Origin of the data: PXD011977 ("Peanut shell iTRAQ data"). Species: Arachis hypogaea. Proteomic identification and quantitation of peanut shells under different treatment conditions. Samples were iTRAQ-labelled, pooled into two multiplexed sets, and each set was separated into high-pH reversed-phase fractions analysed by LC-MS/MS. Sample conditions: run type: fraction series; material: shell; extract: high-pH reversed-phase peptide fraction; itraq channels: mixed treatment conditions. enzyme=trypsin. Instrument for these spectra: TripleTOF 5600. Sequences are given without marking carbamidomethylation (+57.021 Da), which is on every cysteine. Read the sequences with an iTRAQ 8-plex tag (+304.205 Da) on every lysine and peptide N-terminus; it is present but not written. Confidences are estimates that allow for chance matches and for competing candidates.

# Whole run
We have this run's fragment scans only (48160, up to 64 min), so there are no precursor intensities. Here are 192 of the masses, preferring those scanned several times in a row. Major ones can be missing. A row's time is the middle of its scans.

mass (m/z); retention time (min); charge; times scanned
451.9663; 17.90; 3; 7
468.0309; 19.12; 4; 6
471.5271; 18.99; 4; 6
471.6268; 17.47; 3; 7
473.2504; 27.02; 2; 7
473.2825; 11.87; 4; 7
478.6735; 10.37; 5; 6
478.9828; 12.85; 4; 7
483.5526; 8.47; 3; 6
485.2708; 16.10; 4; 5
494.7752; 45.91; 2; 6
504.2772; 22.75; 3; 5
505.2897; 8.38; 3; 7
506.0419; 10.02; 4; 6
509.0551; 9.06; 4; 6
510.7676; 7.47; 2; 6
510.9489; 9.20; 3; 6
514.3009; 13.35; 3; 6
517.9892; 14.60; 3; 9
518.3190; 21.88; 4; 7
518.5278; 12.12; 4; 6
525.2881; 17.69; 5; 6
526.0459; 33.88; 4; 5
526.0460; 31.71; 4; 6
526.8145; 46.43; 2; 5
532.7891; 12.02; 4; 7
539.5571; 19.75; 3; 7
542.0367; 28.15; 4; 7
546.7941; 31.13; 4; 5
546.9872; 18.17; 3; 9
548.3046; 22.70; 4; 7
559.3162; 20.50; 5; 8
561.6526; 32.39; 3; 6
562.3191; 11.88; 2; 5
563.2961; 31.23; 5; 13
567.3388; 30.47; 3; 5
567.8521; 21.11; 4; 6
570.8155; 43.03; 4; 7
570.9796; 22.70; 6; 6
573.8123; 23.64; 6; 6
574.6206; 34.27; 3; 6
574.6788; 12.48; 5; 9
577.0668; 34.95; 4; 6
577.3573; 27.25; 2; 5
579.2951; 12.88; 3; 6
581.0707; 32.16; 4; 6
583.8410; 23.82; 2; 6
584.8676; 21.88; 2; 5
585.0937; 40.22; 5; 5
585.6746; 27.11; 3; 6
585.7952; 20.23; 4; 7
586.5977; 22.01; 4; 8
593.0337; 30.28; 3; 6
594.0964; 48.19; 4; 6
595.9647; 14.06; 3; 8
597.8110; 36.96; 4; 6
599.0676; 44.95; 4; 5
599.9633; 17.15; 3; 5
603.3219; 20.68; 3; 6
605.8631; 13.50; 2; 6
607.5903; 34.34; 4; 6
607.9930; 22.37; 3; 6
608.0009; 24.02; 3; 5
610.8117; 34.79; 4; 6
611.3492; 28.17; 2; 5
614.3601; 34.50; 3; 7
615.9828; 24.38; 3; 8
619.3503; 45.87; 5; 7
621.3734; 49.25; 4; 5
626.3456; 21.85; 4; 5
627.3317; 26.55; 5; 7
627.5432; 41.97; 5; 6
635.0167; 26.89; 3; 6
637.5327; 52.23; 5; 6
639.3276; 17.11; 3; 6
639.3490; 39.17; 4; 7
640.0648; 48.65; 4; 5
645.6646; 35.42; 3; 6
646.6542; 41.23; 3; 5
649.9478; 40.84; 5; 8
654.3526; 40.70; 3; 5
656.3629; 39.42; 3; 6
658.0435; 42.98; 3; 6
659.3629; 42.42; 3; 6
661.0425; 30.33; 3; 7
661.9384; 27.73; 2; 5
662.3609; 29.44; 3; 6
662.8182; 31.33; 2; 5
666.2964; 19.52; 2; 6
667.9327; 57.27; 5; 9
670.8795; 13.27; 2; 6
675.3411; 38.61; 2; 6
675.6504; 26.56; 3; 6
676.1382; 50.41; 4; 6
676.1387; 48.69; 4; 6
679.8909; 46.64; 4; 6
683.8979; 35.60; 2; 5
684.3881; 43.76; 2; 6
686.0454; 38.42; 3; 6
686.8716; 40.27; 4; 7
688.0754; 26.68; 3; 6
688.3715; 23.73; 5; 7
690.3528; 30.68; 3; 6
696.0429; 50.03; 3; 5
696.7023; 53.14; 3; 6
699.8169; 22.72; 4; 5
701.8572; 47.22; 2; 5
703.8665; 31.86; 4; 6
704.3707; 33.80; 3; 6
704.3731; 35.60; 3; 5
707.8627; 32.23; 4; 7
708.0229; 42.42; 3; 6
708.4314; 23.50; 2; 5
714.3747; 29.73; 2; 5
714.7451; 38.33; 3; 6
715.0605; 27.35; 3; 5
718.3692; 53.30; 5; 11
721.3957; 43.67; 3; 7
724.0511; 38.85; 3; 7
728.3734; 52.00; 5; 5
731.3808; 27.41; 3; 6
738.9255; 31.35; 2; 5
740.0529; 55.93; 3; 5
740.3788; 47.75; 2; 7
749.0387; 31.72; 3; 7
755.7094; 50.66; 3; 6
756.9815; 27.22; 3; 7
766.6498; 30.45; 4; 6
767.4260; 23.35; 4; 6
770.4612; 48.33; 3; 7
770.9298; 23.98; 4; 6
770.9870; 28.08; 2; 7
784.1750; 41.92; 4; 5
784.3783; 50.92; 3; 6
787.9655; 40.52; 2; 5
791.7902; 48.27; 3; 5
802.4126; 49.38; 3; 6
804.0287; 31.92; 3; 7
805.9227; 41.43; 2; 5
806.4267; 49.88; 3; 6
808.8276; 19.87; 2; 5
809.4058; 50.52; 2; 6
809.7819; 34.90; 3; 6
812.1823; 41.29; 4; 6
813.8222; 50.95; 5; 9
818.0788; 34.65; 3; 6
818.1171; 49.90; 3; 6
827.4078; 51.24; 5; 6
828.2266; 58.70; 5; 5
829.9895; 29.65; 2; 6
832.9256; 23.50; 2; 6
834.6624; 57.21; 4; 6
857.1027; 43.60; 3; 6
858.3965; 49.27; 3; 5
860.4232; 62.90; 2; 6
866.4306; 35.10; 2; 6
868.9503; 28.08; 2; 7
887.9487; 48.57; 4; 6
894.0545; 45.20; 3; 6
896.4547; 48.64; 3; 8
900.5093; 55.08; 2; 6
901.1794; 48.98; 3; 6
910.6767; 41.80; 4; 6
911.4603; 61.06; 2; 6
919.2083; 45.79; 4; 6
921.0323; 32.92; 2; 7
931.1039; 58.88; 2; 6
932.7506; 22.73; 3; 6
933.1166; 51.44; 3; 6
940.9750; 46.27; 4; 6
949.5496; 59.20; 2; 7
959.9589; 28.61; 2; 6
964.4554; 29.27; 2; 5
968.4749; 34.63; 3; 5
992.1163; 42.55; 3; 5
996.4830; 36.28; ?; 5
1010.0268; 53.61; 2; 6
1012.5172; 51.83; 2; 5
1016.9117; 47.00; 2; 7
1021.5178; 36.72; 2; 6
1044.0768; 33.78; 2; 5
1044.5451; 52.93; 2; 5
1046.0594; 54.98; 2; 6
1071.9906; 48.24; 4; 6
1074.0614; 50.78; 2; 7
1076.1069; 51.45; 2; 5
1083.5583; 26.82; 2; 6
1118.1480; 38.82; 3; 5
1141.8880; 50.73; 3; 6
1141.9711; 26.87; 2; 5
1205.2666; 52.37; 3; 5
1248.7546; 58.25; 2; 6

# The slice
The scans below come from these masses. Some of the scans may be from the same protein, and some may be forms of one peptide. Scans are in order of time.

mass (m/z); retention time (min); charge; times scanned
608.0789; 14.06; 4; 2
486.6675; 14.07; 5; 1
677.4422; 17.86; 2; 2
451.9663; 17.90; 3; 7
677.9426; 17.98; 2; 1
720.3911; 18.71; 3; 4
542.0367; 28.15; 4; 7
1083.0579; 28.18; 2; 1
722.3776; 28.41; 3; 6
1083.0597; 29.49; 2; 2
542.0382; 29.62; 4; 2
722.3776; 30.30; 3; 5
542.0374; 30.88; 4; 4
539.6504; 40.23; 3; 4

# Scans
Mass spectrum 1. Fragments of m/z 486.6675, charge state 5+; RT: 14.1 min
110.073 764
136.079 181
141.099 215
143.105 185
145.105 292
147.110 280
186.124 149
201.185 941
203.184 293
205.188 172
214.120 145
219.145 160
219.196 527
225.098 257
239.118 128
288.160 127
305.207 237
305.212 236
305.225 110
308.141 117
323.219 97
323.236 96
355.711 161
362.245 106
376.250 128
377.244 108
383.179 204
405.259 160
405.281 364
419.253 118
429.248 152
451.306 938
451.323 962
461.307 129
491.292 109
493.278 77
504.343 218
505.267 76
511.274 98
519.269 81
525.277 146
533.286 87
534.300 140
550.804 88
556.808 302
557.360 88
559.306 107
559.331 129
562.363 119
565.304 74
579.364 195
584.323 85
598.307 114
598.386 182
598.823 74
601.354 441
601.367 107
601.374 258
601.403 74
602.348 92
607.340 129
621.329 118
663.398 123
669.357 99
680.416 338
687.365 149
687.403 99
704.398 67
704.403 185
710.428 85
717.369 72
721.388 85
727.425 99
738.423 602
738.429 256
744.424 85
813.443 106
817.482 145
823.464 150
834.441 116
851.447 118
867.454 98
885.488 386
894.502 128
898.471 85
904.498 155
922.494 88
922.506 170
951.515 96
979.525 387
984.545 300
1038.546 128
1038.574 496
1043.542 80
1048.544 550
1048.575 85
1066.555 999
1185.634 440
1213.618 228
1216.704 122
What each peak is: {"imm H": 110.07, "cleaved tag": 305.21, "b1": 419.25, "y1": 451.32, "b7-NH3++": 525.28, "y7-NH3++": 550.80, "b8-H2O++": 598.31, "y3-NH3": 663.40, "y3": 680.42, "b3-NH3": 687.37, "b3": 704.40, "y4": 817.48, "b4-NH3": 834.44, "y5": 904.50, "b5": 922.51, "b6": 979.53, "b7-H2O": 1048.54, "b7": 1066.56, "a8": 1185.63, "b8": 1213.62, "y8": 1216.70}
Peptide: NREFAGSFVNVSHTQK
Confidence: almost certain, 99%

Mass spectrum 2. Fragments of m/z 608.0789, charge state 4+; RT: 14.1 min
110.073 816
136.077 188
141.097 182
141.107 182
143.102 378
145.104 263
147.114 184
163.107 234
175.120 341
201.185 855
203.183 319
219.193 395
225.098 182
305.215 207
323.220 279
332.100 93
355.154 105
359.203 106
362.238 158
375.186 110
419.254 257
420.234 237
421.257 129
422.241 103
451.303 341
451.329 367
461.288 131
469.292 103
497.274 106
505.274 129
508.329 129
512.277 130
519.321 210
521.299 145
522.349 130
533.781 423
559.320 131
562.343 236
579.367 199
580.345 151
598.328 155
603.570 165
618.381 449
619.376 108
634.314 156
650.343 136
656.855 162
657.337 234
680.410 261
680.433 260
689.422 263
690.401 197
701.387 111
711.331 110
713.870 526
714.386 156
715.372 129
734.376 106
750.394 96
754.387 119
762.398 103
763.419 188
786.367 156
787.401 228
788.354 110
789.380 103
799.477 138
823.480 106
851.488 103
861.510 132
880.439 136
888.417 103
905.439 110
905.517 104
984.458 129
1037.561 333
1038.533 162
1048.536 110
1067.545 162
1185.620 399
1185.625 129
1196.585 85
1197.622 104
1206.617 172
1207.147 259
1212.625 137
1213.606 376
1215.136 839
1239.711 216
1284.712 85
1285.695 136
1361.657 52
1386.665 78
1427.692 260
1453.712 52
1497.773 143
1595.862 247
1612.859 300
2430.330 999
The same neutral mass as scan 1, at another charge and at about the same time. Recurring here: scan 1's b1, b8 and y3.
What each peak is: {"imm H": 110.07, "cleaved tag": 305.22, "b1": 419.25, "b7++": 533.78, "y7++": 559.32, "y2-NH3": 562.34, "y2": 579.37, "precursor-H2O++++": 603.57, "b9++": 656.86, "y3": 680.43, "b10++": 713.87, "b11-H2O++": 754.39, "b11++": 763.42, "y4-H2O": 799.48, "b7-H2O": 1048.54, "b8-NH3": 1196.59, "b8": 1213.61, "b12": 1612.86}
Peptide: NREFAGSFVNVSHTQK
Confidence: almost certain, 99%

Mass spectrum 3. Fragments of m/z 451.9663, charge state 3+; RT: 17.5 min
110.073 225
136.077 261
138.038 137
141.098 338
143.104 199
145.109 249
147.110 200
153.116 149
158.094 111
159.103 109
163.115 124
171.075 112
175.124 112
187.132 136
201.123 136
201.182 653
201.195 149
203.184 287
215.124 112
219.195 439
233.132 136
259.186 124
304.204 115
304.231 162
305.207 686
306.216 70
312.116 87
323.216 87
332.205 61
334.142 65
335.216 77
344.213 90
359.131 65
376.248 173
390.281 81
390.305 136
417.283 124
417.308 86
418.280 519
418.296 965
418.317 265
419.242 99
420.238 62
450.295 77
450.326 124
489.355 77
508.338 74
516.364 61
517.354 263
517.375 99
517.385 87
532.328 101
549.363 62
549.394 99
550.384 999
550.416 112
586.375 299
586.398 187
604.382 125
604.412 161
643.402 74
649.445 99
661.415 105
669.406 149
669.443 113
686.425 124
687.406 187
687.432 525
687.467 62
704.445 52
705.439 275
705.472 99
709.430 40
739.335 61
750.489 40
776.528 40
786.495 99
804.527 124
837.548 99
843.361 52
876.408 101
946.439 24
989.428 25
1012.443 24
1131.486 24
What each peak is: {"a1": 390.31, "b1": 418.30, "b2": 517.38, "y2": 550.38, "b3-H2O": 586.38, "y3": 649.45, "b4-H2O": 687.43, "b4": 705.44, "y4": 750.49, "b5-H2O": 786.50, "b5": 804.53, "y5": 837.55}
Peptide: LVSTVVK
Confidence: more likely than not, 75%
Alternatives: IVSTVVK - less likely, 20%

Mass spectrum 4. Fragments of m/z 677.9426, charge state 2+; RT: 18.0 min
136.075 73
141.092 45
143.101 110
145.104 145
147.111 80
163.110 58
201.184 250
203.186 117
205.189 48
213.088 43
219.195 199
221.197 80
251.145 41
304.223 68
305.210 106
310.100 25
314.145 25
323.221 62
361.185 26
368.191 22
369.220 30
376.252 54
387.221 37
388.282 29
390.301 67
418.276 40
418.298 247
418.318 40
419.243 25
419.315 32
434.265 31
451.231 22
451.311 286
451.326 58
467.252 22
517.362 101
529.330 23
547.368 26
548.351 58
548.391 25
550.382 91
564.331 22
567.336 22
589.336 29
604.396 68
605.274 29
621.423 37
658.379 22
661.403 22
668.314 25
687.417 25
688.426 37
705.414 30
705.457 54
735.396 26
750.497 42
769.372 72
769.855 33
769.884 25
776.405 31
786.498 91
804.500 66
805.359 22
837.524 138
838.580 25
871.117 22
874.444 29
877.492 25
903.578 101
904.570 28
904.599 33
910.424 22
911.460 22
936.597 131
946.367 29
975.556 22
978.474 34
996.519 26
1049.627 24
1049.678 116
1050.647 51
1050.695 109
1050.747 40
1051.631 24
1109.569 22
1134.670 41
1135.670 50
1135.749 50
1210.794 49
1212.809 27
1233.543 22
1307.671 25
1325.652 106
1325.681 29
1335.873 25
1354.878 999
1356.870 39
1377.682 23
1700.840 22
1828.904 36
What each peak is: {"cleaved tag": 305.21, "internal VSTV": 387.22, "a1": 390.30, "b1": 418.30, "y1": 451.31, "b2": 517.36, "y2": 550.38, "b3": 604.40, "b4-H2O": 687.42, "b4-H2O isotope": 688.43, "b4": 705.46, "y4": 750.50, "b5-H2O": 786.50, "b5": 804.50, "y5": 837.52, "b6": 903.58, "y6": 936.60}
Peptide: LVSTVVK as its M+1 isotope
Confidence: more likely than not, 65%
Alternatives: IVSTVVK as its M+1 isotope - less likely, 30%

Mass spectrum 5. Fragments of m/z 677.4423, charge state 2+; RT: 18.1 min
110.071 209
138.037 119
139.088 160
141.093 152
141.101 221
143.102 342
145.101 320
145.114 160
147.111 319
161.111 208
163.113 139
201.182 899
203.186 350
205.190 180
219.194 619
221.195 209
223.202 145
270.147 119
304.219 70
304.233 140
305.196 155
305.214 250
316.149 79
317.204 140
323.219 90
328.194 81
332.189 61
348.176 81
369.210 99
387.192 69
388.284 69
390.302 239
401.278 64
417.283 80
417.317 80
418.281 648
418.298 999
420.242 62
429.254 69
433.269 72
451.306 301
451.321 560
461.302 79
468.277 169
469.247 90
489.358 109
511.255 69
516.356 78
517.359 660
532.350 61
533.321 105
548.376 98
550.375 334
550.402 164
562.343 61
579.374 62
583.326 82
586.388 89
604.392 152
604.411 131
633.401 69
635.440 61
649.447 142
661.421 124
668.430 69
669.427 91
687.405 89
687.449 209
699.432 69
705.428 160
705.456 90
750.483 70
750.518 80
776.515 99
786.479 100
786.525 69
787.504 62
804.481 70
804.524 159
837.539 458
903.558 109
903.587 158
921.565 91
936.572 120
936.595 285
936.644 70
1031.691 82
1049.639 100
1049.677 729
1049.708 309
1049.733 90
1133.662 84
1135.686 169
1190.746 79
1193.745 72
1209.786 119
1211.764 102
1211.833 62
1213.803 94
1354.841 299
What each peak is: {"cleaved tag": 305.21, "a1": 390.30, "b1": 418.30, "y1": 451.32, "b2": 517.36, "b3-H2O": 586.39, "b3": 604.39, "y3": 649.45, "b4": 705.46, "y4": 750.52, "b5": 804.52, "y5": 837.54, "b6": 903.59, "y6": 936.60}
Peptide: LVSTVVK
Confidence: more likely than not, 75%
Alternatives: IVSTVVK - less likely, 20%

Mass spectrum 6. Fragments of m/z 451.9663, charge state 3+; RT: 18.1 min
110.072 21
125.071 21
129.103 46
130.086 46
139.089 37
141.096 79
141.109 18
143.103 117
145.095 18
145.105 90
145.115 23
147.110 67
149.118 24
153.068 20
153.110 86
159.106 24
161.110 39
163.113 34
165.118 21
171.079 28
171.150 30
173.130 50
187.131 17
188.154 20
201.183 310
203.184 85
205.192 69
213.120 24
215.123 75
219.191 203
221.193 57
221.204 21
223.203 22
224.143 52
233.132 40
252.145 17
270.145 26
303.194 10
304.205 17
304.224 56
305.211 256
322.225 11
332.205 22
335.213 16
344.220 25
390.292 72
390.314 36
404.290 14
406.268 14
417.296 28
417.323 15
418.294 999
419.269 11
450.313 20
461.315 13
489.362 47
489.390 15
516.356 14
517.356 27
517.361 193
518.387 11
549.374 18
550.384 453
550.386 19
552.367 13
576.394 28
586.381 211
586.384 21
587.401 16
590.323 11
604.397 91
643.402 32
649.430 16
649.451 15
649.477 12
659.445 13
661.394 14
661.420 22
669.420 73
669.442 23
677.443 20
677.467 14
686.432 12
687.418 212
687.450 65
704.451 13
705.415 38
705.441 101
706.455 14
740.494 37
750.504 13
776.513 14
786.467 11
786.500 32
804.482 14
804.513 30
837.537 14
What each peak is: {"cleaved tag": 305.21, "b1": 418.29, "y5++": 419.27, "a2": 489.36, "b2": 517.36, "y2": 550.39, "a3": 576.39, "b3-H2O": 586.38, "b3": 604.40, "y3": 649.45, "b4": 705.44, "y4": 750.50, "a5": 776.51, "b5-H2O": 786.50, "b5": 804.51, "y5": 837.54}
Peptide: LVSTVVK
Confidence: more likely than not, 75%
Alternatives: IVSTVVK - less likely, 20%

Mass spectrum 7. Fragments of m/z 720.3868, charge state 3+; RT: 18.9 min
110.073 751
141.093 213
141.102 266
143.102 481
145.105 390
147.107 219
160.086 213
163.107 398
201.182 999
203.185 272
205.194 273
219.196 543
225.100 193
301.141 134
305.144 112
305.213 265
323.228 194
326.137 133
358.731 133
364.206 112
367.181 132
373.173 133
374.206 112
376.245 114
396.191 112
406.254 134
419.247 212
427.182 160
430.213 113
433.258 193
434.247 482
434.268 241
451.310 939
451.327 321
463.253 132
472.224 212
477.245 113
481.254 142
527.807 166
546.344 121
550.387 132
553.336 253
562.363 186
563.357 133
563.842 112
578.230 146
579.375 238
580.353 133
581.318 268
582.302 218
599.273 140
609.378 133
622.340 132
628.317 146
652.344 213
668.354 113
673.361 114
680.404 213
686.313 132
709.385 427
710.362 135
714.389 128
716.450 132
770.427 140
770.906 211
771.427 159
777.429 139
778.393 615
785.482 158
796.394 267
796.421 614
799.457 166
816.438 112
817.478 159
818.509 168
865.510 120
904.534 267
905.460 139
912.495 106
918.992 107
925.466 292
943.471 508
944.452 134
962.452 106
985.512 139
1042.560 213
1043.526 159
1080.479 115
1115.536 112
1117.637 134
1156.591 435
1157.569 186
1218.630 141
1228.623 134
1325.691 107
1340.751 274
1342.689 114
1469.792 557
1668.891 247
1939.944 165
Relative to scan 2, the neutral mass is about 270.15 Da lighter. Shared peaks include that scan's y2. Moved by the same mass: that scan's b8 to 943.47 (b6 here), b12 to 1342.69 (b10 here).
What each peak is: {"imm H": 110.07, "cleaved tag": 305.21, "a1": 406.25, "b1": 434.25, "y1": 451.31, "a2": 553.34, "y2": 579.38, "b2": 581.32, "b4": 709.39, "precursor-H2O+++": 714.39, "b5-H2O": 778.39, "b5": 796.42, "y4-H2O": 799.46, "y4": 817.48, "b6-H2O": 925.47, "b6": 943.47, "b7": 1042.56, "y7": 1117.64, "b8": 1156.59, "b10-NH3": 1325.69, "b10": 1342.69}
Peptide: EFAGSFVNVSHTQK
Confidence: almost certain, 99%

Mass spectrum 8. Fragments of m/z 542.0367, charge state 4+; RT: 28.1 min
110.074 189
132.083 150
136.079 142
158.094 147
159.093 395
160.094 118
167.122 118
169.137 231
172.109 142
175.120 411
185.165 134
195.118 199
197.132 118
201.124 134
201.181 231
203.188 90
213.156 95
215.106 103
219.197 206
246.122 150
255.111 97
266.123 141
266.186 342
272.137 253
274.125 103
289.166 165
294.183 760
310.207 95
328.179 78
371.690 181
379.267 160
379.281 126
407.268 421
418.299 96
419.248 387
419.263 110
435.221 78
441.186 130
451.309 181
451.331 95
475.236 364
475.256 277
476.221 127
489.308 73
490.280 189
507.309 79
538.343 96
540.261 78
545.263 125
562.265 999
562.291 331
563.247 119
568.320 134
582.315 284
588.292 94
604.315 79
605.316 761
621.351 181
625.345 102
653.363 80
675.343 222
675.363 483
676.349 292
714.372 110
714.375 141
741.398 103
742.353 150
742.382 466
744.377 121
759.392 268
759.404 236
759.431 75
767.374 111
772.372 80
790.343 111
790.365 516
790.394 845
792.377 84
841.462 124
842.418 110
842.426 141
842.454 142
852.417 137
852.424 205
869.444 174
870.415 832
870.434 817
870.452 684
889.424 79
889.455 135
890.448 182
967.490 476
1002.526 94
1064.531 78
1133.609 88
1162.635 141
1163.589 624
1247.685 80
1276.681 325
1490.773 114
What each peak is: {"imm H": 110.07, "y1-NH3": 158.09, "imm W": 159.09, "y1": 175.12, "internal LS": 201.12, "internal HQ": 266.12, "y2-NH3": 272.14, "y2": 289.17, "b4++": 371.69, "b1": 419.26, "y3": 475.24, "y4": 562.27, "b8++": 582.32, "b3-NH3": 588.29, "b3": 605.32, "y5": 675.36, "b4": 742.38, "y6-H2O": 772.37, "y6": 790.39, "b5-H2O": 852.42, "b5": 870.43, "y7": 889.46, "b6": 967.49, "y8": 1002.53, "b7": 1064.53, "b8": 1163.59, "b9": 1276.68, "b11": 1490.77}
Peptide: NAN[Deamidated]HQPPVLVDLSWNR
Confidence: highly likely, 90%
Alternatives: N[Deamidated]ANHQPPVLVDLSWNR - less likely, 5%

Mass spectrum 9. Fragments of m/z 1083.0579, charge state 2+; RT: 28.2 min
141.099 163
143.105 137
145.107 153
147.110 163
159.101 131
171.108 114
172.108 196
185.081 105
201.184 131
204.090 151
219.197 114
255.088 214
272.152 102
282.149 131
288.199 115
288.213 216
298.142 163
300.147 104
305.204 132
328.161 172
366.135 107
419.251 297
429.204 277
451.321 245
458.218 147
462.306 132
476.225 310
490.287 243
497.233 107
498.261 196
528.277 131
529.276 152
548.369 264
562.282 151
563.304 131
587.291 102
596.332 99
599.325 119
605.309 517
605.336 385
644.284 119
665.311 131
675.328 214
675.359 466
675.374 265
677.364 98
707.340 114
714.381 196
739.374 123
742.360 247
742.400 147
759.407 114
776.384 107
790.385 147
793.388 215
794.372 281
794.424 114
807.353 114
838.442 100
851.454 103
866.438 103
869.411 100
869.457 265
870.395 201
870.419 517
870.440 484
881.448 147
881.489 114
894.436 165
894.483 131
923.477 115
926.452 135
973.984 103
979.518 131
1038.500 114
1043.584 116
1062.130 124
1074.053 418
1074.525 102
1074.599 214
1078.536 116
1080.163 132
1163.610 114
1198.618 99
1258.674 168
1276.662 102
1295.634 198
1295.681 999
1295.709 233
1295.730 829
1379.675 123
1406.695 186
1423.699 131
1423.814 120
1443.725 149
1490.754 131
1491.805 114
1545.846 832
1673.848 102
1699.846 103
Same neutral mass as scan 8, in a different charge state and at about the same time. The peaks in common include scan 8's b3, b5, b8, y5 and y6.
What each peak is: {"b1": 419.25, "y3-NH3": 458.22, "a2": 462.31, "b2": 490.29, "y4": 562.28, "b3": 605.31, "y5": 675.36, "y6": 790.39, "y14++": 838.44, "b5": 870.44, "precursor-H2O++": 1074.05, "b8": 1163.61, "b9-H2O": 1258.67, "y11": 1295.71, "b13-NH3": 1673.85}
Peptide: NAN[Deamidated]HQPPVLVDLSWNR
Confidence: about even, 60%

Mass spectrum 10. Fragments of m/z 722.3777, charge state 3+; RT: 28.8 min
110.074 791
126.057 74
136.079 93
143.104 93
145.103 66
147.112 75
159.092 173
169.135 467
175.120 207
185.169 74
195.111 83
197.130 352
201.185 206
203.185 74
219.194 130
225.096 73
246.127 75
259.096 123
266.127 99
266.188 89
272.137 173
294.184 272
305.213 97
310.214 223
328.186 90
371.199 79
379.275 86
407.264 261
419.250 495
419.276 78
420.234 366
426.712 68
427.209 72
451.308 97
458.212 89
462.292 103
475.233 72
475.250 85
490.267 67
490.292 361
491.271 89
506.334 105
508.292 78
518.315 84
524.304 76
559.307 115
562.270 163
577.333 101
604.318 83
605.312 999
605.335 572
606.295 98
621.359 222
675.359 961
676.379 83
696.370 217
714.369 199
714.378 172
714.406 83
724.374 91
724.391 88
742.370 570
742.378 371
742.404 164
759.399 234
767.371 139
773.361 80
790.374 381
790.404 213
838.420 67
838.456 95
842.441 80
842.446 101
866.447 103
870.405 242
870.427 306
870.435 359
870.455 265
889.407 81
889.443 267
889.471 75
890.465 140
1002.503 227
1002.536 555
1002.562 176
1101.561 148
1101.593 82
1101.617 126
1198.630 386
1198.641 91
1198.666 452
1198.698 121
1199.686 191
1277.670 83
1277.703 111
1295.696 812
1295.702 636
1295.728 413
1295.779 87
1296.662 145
The same neutral mass as scan 8, at another charge. The peaks in common include scan 8's b4, b5, y1, y3, y4, y5, y7 and y8.
What each peak is: {"imm H": 110.07, "imm W": 159.09, "y1": 175.12, "internal PP": 195.11, "internal PV": 197.13, "y2-NH3": 272.14, "cleaved tag": 305.21, "internal PVL": 310.21, "internal LVD": 328.19, "internal PPVL": 407.26, "b1": 419.25, "b5-H2O++": 426.71, "b5-NH3++": 427.21, "y3-NH3": 458.21, "a2": 462.29, "y3": 475.23, "b6-H2O++": 475.25, "b2": 490.29, "internal PPVLV": 506.33, "internal PVLVD": 524.30, "y4": 562.27, "a3": 577.33, "b3": 605.31, "internal PPVLVD": 621.36, "y5": 675.36, "a4": 714.38, "b4-H2O": 724.37, "b4": 742.38, "y6-NH3": 773.36, "y6": 790.37, "y14++": 838.42, "a5": 842.44, "b5": 870.44, "y7": 889.44, "y8": 1002.54, "y9": 1101.62, "y10": 1198.67, "y11-H2O": 1277.70, "y11": 1295.70}
Peptide: NAN[Deamidated]HQPPVLVDLSWNR
Confidence: highly likely, 90%
Alternatives: N[Deamidated]ANHQPPVLVDLSWNR - less likely, 10%

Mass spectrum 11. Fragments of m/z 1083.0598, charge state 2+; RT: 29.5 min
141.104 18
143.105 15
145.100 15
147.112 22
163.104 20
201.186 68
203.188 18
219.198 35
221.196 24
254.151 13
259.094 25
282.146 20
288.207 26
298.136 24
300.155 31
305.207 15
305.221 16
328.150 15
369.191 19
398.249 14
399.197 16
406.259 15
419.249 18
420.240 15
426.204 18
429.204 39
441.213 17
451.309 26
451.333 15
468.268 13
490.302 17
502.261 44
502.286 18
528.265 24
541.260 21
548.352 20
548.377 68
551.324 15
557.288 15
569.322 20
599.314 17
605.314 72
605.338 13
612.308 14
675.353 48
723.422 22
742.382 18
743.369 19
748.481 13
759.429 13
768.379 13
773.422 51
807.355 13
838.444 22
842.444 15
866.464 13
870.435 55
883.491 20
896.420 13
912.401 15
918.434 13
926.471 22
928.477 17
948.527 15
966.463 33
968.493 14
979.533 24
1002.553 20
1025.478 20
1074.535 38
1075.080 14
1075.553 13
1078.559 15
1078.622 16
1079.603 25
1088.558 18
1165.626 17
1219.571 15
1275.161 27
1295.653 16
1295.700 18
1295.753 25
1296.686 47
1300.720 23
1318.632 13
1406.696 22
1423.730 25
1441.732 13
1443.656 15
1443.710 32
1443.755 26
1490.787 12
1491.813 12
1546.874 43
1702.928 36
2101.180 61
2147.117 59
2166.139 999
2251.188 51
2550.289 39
What each peak is: {"b1": 420.24, "b3": 605.31, "y5": 675.35, "b4": 742.38, "a5": 842.44, "b5": 870.44, "y8": 1002.55, "y11": 1295.70, "b11": 1490.79}
Peptide: N[Deamidated]ANHQPPVLVDLSWNR
Confidence: less likely, 15%
Alternatives: NAN[Deamidated]HQPPVLVDLSWNR - less likely, 15%

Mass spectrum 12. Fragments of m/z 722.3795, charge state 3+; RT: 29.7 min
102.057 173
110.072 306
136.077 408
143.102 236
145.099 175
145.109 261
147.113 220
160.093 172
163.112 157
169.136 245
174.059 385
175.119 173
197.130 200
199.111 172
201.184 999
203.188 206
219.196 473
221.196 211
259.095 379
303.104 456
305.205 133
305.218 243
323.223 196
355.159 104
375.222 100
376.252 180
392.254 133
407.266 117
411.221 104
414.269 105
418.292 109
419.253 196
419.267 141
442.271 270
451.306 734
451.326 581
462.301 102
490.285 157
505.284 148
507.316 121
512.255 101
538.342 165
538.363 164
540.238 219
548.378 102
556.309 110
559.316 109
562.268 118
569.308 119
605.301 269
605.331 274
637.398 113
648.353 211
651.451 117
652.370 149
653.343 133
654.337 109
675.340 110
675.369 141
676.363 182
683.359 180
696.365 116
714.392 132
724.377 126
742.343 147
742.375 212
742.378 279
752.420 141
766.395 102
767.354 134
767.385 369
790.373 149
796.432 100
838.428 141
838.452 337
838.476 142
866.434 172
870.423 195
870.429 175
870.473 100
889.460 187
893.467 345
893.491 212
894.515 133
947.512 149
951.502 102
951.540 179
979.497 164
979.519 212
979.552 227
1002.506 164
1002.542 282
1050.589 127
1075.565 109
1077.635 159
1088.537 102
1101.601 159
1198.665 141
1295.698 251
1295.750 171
The same neutral mass as scan 8, in a different charge state, but 2 min later. The peaks in common include scan 8's b1, b4, b5, y1, y4, y5, y7 and y8.
What each peak is: {"imm H": 110.07, "y1": 175.12, "b1": 419.25, "a2": 462.30, "b2": 490.29, "y4": 562.27, "b3": 605.33, "y11++": 648.35, "y5": 675.37, "b4-H2O": 724.38, "b4": 742.38, "y6": 790.37, "y14++": 838.43, "b5": 870.43, "y7": 889.46, "y8": 1002.54, "y9": 1101.60, "y10": 1198.67, "y11": 1295.70}
Peptide: NAN[Deamidated]HQPPVLVDLSWNR
Confidence: highly likely, 95%

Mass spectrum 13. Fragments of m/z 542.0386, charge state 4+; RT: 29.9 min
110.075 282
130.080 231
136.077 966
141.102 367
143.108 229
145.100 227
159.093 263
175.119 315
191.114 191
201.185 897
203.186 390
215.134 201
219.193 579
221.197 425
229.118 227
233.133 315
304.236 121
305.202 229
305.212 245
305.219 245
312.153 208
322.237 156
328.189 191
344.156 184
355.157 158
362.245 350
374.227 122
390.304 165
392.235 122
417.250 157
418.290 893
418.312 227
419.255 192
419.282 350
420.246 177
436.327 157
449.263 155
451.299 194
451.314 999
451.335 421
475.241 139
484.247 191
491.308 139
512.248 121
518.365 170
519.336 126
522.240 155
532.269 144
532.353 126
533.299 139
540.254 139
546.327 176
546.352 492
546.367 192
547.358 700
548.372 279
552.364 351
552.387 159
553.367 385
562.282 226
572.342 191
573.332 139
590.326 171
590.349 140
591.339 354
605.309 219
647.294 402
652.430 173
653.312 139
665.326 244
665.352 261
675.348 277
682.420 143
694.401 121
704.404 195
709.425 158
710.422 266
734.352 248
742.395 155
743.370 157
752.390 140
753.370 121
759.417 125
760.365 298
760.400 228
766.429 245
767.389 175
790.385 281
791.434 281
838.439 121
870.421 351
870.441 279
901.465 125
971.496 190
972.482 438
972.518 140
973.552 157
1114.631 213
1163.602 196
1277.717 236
Same precursor as scan 8, but 2 min later. Shared peaks include that scan's b1, b3, b5, b8, y1, y3, y5 and y6.
What each peak is: {"imm W": 159.09, "y1": 175.12, "cleaved tag": 305.21, "b1": 419.26, "y3": 475.24, "b6++": 484.25, "y4": 562.28, "b3": 605.31, "y5": 675.35, "y6": 790.39, "y14++": 838.44, "b5": 870.44, "b8": 1163.60, "y11-H2O": 1277.72}
Peptide: NAN[Deamidated]HQPPVLVDLSWNR
Confidence: about even, 60%
Alternatives: N[Deamidated]ANHQPPVLVDLSWNR - less likely, 10%

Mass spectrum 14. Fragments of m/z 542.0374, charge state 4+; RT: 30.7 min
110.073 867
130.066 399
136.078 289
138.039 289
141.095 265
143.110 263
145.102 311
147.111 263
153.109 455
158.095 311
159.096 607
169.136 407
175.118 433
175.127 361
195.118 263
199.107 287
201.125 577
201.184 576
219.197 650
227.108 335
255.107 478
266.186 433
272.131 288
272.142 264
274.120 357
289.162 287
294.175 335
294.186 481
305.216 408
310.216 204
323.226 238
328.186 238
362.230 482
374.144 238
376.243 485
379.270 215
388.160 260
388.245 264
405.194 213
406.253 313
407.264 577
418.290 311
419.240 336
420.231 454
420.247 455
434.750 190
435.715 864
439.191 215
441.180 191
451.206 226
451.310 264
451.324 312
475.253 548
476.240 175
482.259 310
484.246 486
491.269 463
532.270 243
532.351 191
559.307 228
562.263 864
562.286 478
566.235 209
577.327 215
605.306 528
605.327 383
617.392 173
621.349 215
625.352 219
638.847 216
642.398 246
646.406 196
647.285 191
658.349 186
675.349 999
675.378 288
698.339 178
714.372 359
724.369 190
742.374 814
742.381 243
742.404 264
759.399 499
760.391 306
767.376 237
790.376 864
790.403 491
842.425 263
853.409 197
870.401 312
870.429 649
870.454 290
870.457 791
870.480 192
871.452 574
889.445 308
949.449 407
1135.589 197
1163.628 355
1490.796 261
Same precursor as scan 8, but 3 min later. A modification may sit on another residue here, which would move the fragments between the two sites. The peaks in common include scan 8's b5, b11, y1, y2, y4, y5, y6 and y7.
What each peak is: {"imm H": 110.07, "y1-NH3": 158.10, "y1": 175.12, "y2-NH3": 272.13, "y2": 289.16, "internal LVD": 328.19, "internal SWN": 388.16, "internal PPVL": 407.26, "b1": 420.25, "b5++": 435.72, "b6++": 484.25, "b2": 491.27, "y4": 562.26, "a3": 577.33, "b3": 605.33, "b9++": 638.85, "y5": 675.35, "b4-H2O": 724.37, "b4": 742.38, "y6": 790.38, "b5-NH3": 853.41, "b5": 870.43, "y7-H2O": 871.45, "y7": 889.45, "b8": 1163.63, "b11": 1490.80}
Peptide: N[Deamidated]ANHQPPVLVDLSWNR
Confidence: almost certain, 98%

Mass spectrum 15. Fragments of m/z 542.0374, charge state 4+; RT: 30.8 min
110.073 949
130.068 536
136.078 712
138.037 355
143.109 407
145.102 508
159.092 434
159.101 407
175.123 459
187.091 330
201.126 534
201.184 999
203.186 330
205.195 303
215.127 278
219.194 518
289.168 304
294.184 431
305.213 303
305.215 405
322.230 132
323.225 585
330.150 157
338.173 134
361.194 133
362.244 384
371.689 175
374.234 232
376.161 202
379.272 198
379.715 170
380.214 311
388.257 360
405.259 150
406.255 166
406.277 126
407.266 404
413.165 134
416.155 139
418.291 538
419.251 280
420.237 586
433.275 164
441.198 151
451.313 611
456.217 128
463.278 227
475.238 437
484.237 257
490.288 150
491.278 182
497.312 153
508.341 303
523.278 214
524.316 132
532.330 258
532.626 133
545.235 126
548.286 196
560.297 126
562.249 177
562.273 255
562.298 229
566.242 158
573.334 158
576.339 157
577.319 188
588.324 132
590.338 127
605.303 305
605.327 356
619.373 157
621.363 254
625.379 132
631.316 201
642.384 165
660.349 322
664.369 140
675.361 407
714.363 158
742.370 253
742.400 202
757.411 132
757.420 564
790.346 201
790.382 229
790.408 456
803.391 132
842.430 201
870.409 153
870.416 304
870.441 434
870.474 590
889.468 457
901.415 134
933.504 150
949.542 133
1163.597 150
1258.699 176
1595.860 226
Same precursor as scan 14 and at about the same time. Recurring here: that scan's b1, b2, b3, b4, b5, y4, y5 and y6.
What each peak is: {"imm H": 110.07, "imm W": 159.09, "cleaved tag": 305.21, "b4++": 371.69, "internal PPVL": 407.27, "b1": 420.24, "a2": 463.28, "y3": 475.24, "b2": 491.28, "y4": 562.27, "a3": 577.32, "b3": 605.33, "internal PPVLVD": 621.36, "y5": 675.36, "b4": 742.37, "y6": 790.38, "b5": 870.44, "y7": 889.47, "b8": 1163.60, "b9-H2O": 1258.70}
Peptide: N[Deamidated]ANHQPPVLVDLSWNR
Confidence: highly likely, 85%
Alternatives: NAN[Deamidated]HQPPVLVDLSWNR - less likely, 10%

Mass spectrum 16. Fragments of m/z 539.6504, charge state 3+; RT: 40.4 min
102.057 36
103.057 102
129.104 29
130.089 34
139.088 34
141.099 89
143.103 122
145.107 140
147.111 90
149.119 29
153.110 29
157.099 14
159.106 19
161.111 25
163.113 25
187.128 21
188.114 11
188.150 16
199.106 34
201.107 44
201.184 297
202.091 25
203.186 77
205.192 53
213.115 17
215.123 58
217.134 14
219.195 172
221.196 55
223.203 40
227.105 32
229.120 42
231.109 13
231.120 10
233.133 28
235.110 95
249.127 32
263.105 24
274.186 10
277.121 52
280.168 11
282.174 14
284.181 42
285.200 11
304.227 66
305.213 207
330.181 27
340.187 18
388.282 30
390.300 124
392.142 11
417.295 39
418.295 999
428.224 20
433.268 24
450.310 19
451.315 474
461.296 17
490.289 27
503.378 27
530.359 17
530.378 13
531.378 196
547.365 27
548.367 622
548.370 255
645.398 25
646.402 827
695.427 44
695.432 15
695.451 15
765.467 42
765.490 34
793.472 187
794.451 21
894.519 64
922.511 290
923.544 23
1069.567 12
What each peak is: {"cleaved tag": 305.21, "a1": 390.30, "internal DFE": 392.14, "b1": 418.30, "y1": 451.32, "a2": 503.38, "y2-H2O": 530.36, "b2": 531.38, "y2": 548.37, "b3": 646.40, "y3": 695.43, "b4": 793.47, "a5": 894.52, "b5": 922.51, "b6": 1069.57}
Peptide: IIDFEFPK
Confidence: almost certain, 99%

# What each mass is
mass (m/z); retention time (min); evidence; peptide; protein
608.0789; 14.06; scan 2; NREFAGSFVNVSHTQK; Tyrosinase copper-binding domain-containing protein (A0A445DRA1)
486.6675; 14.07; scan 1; NREFAGSFVNVSHTQK; Tyrosinase copper-binding domain-containing protein (A0A445DRA1)
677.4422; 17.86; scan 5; LVSTVVK (I or L uncertain); Tyrosinase copper-binding domain-containing protein (A0A445DRA1)
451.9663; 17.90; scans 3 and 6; LVSTVVK (I or L uncertain); Tyrosinase copper-binding domain-containing protein (A0A445DRA1)
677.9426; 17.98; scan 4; LVSTVVK as its M+1 isotope (I or L uncertain); Tyrosinase copper-binding domain-containing protein (A0A445DRA1)
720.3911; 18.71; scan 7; EFAGSFVNVSHTQK; Tyrosinase copper-binding domain-containing protein (A0A445DRA1)
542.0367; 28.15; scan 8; NAN[Deamidated]HQPPVLVDLSWNR (site uncertain); Tyrosinase copper-binding domain-containing protein (A0A445DRA1)
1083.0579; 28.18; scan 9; NAN[Deamidated]HQPPVLVDLSWNR (uncertain); Tyrosinase copper-binding domain-containing protein (A0A445DRA1), if the peptide is right
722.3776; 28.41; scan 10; NAN[Deamidated]HQPPVLVDLSWNR (site uncertain); Tyrosinase copper-binding domain-containing protein (A0A445DRA1)
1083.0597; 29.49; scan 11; N[Deamidated]ANHQPPVLVDLSWNR (only a guess); Tyrosinase copper-binding domain-containing protein (A0A445DRA1), if the peptide is right
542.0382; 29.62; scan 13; NAN[Deamidated]HQPPVLVDLSWNR (uncertain); Tyrosinase copper-binding domain-containing protein (A0A445DRA1), if the peptide is right
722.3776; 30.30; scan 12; NAN[Deamidated]HQPPVLVDLSWNR; Tyrosinase copper-binding domain-containing protein (A0A445DRA1)
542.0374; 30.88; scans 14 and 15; N[Deamidated]ANHQPPVLVDLSWNR; Tyrosinase copper-binding domain-containing protein (A0A445DRA1)
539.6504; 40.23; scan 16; IIDFEFPK; Tyrosinase copper-binding domain-containing protein (A0A445DRA1)

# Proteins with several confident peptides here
- Scans 1, 2, 3, 4, 5, 6, 7, 8, 10, 12, 14, 15 and 16: 5 peptides of Tyrosinase copper-binding domain-containing protein (Ahy_A03g011634, A0A445DRA1). These scans cover residues 113-120, 248-263, 448-454 and 503-518 of its 571 residues. Scans 9, 11 and 13 may belong here too.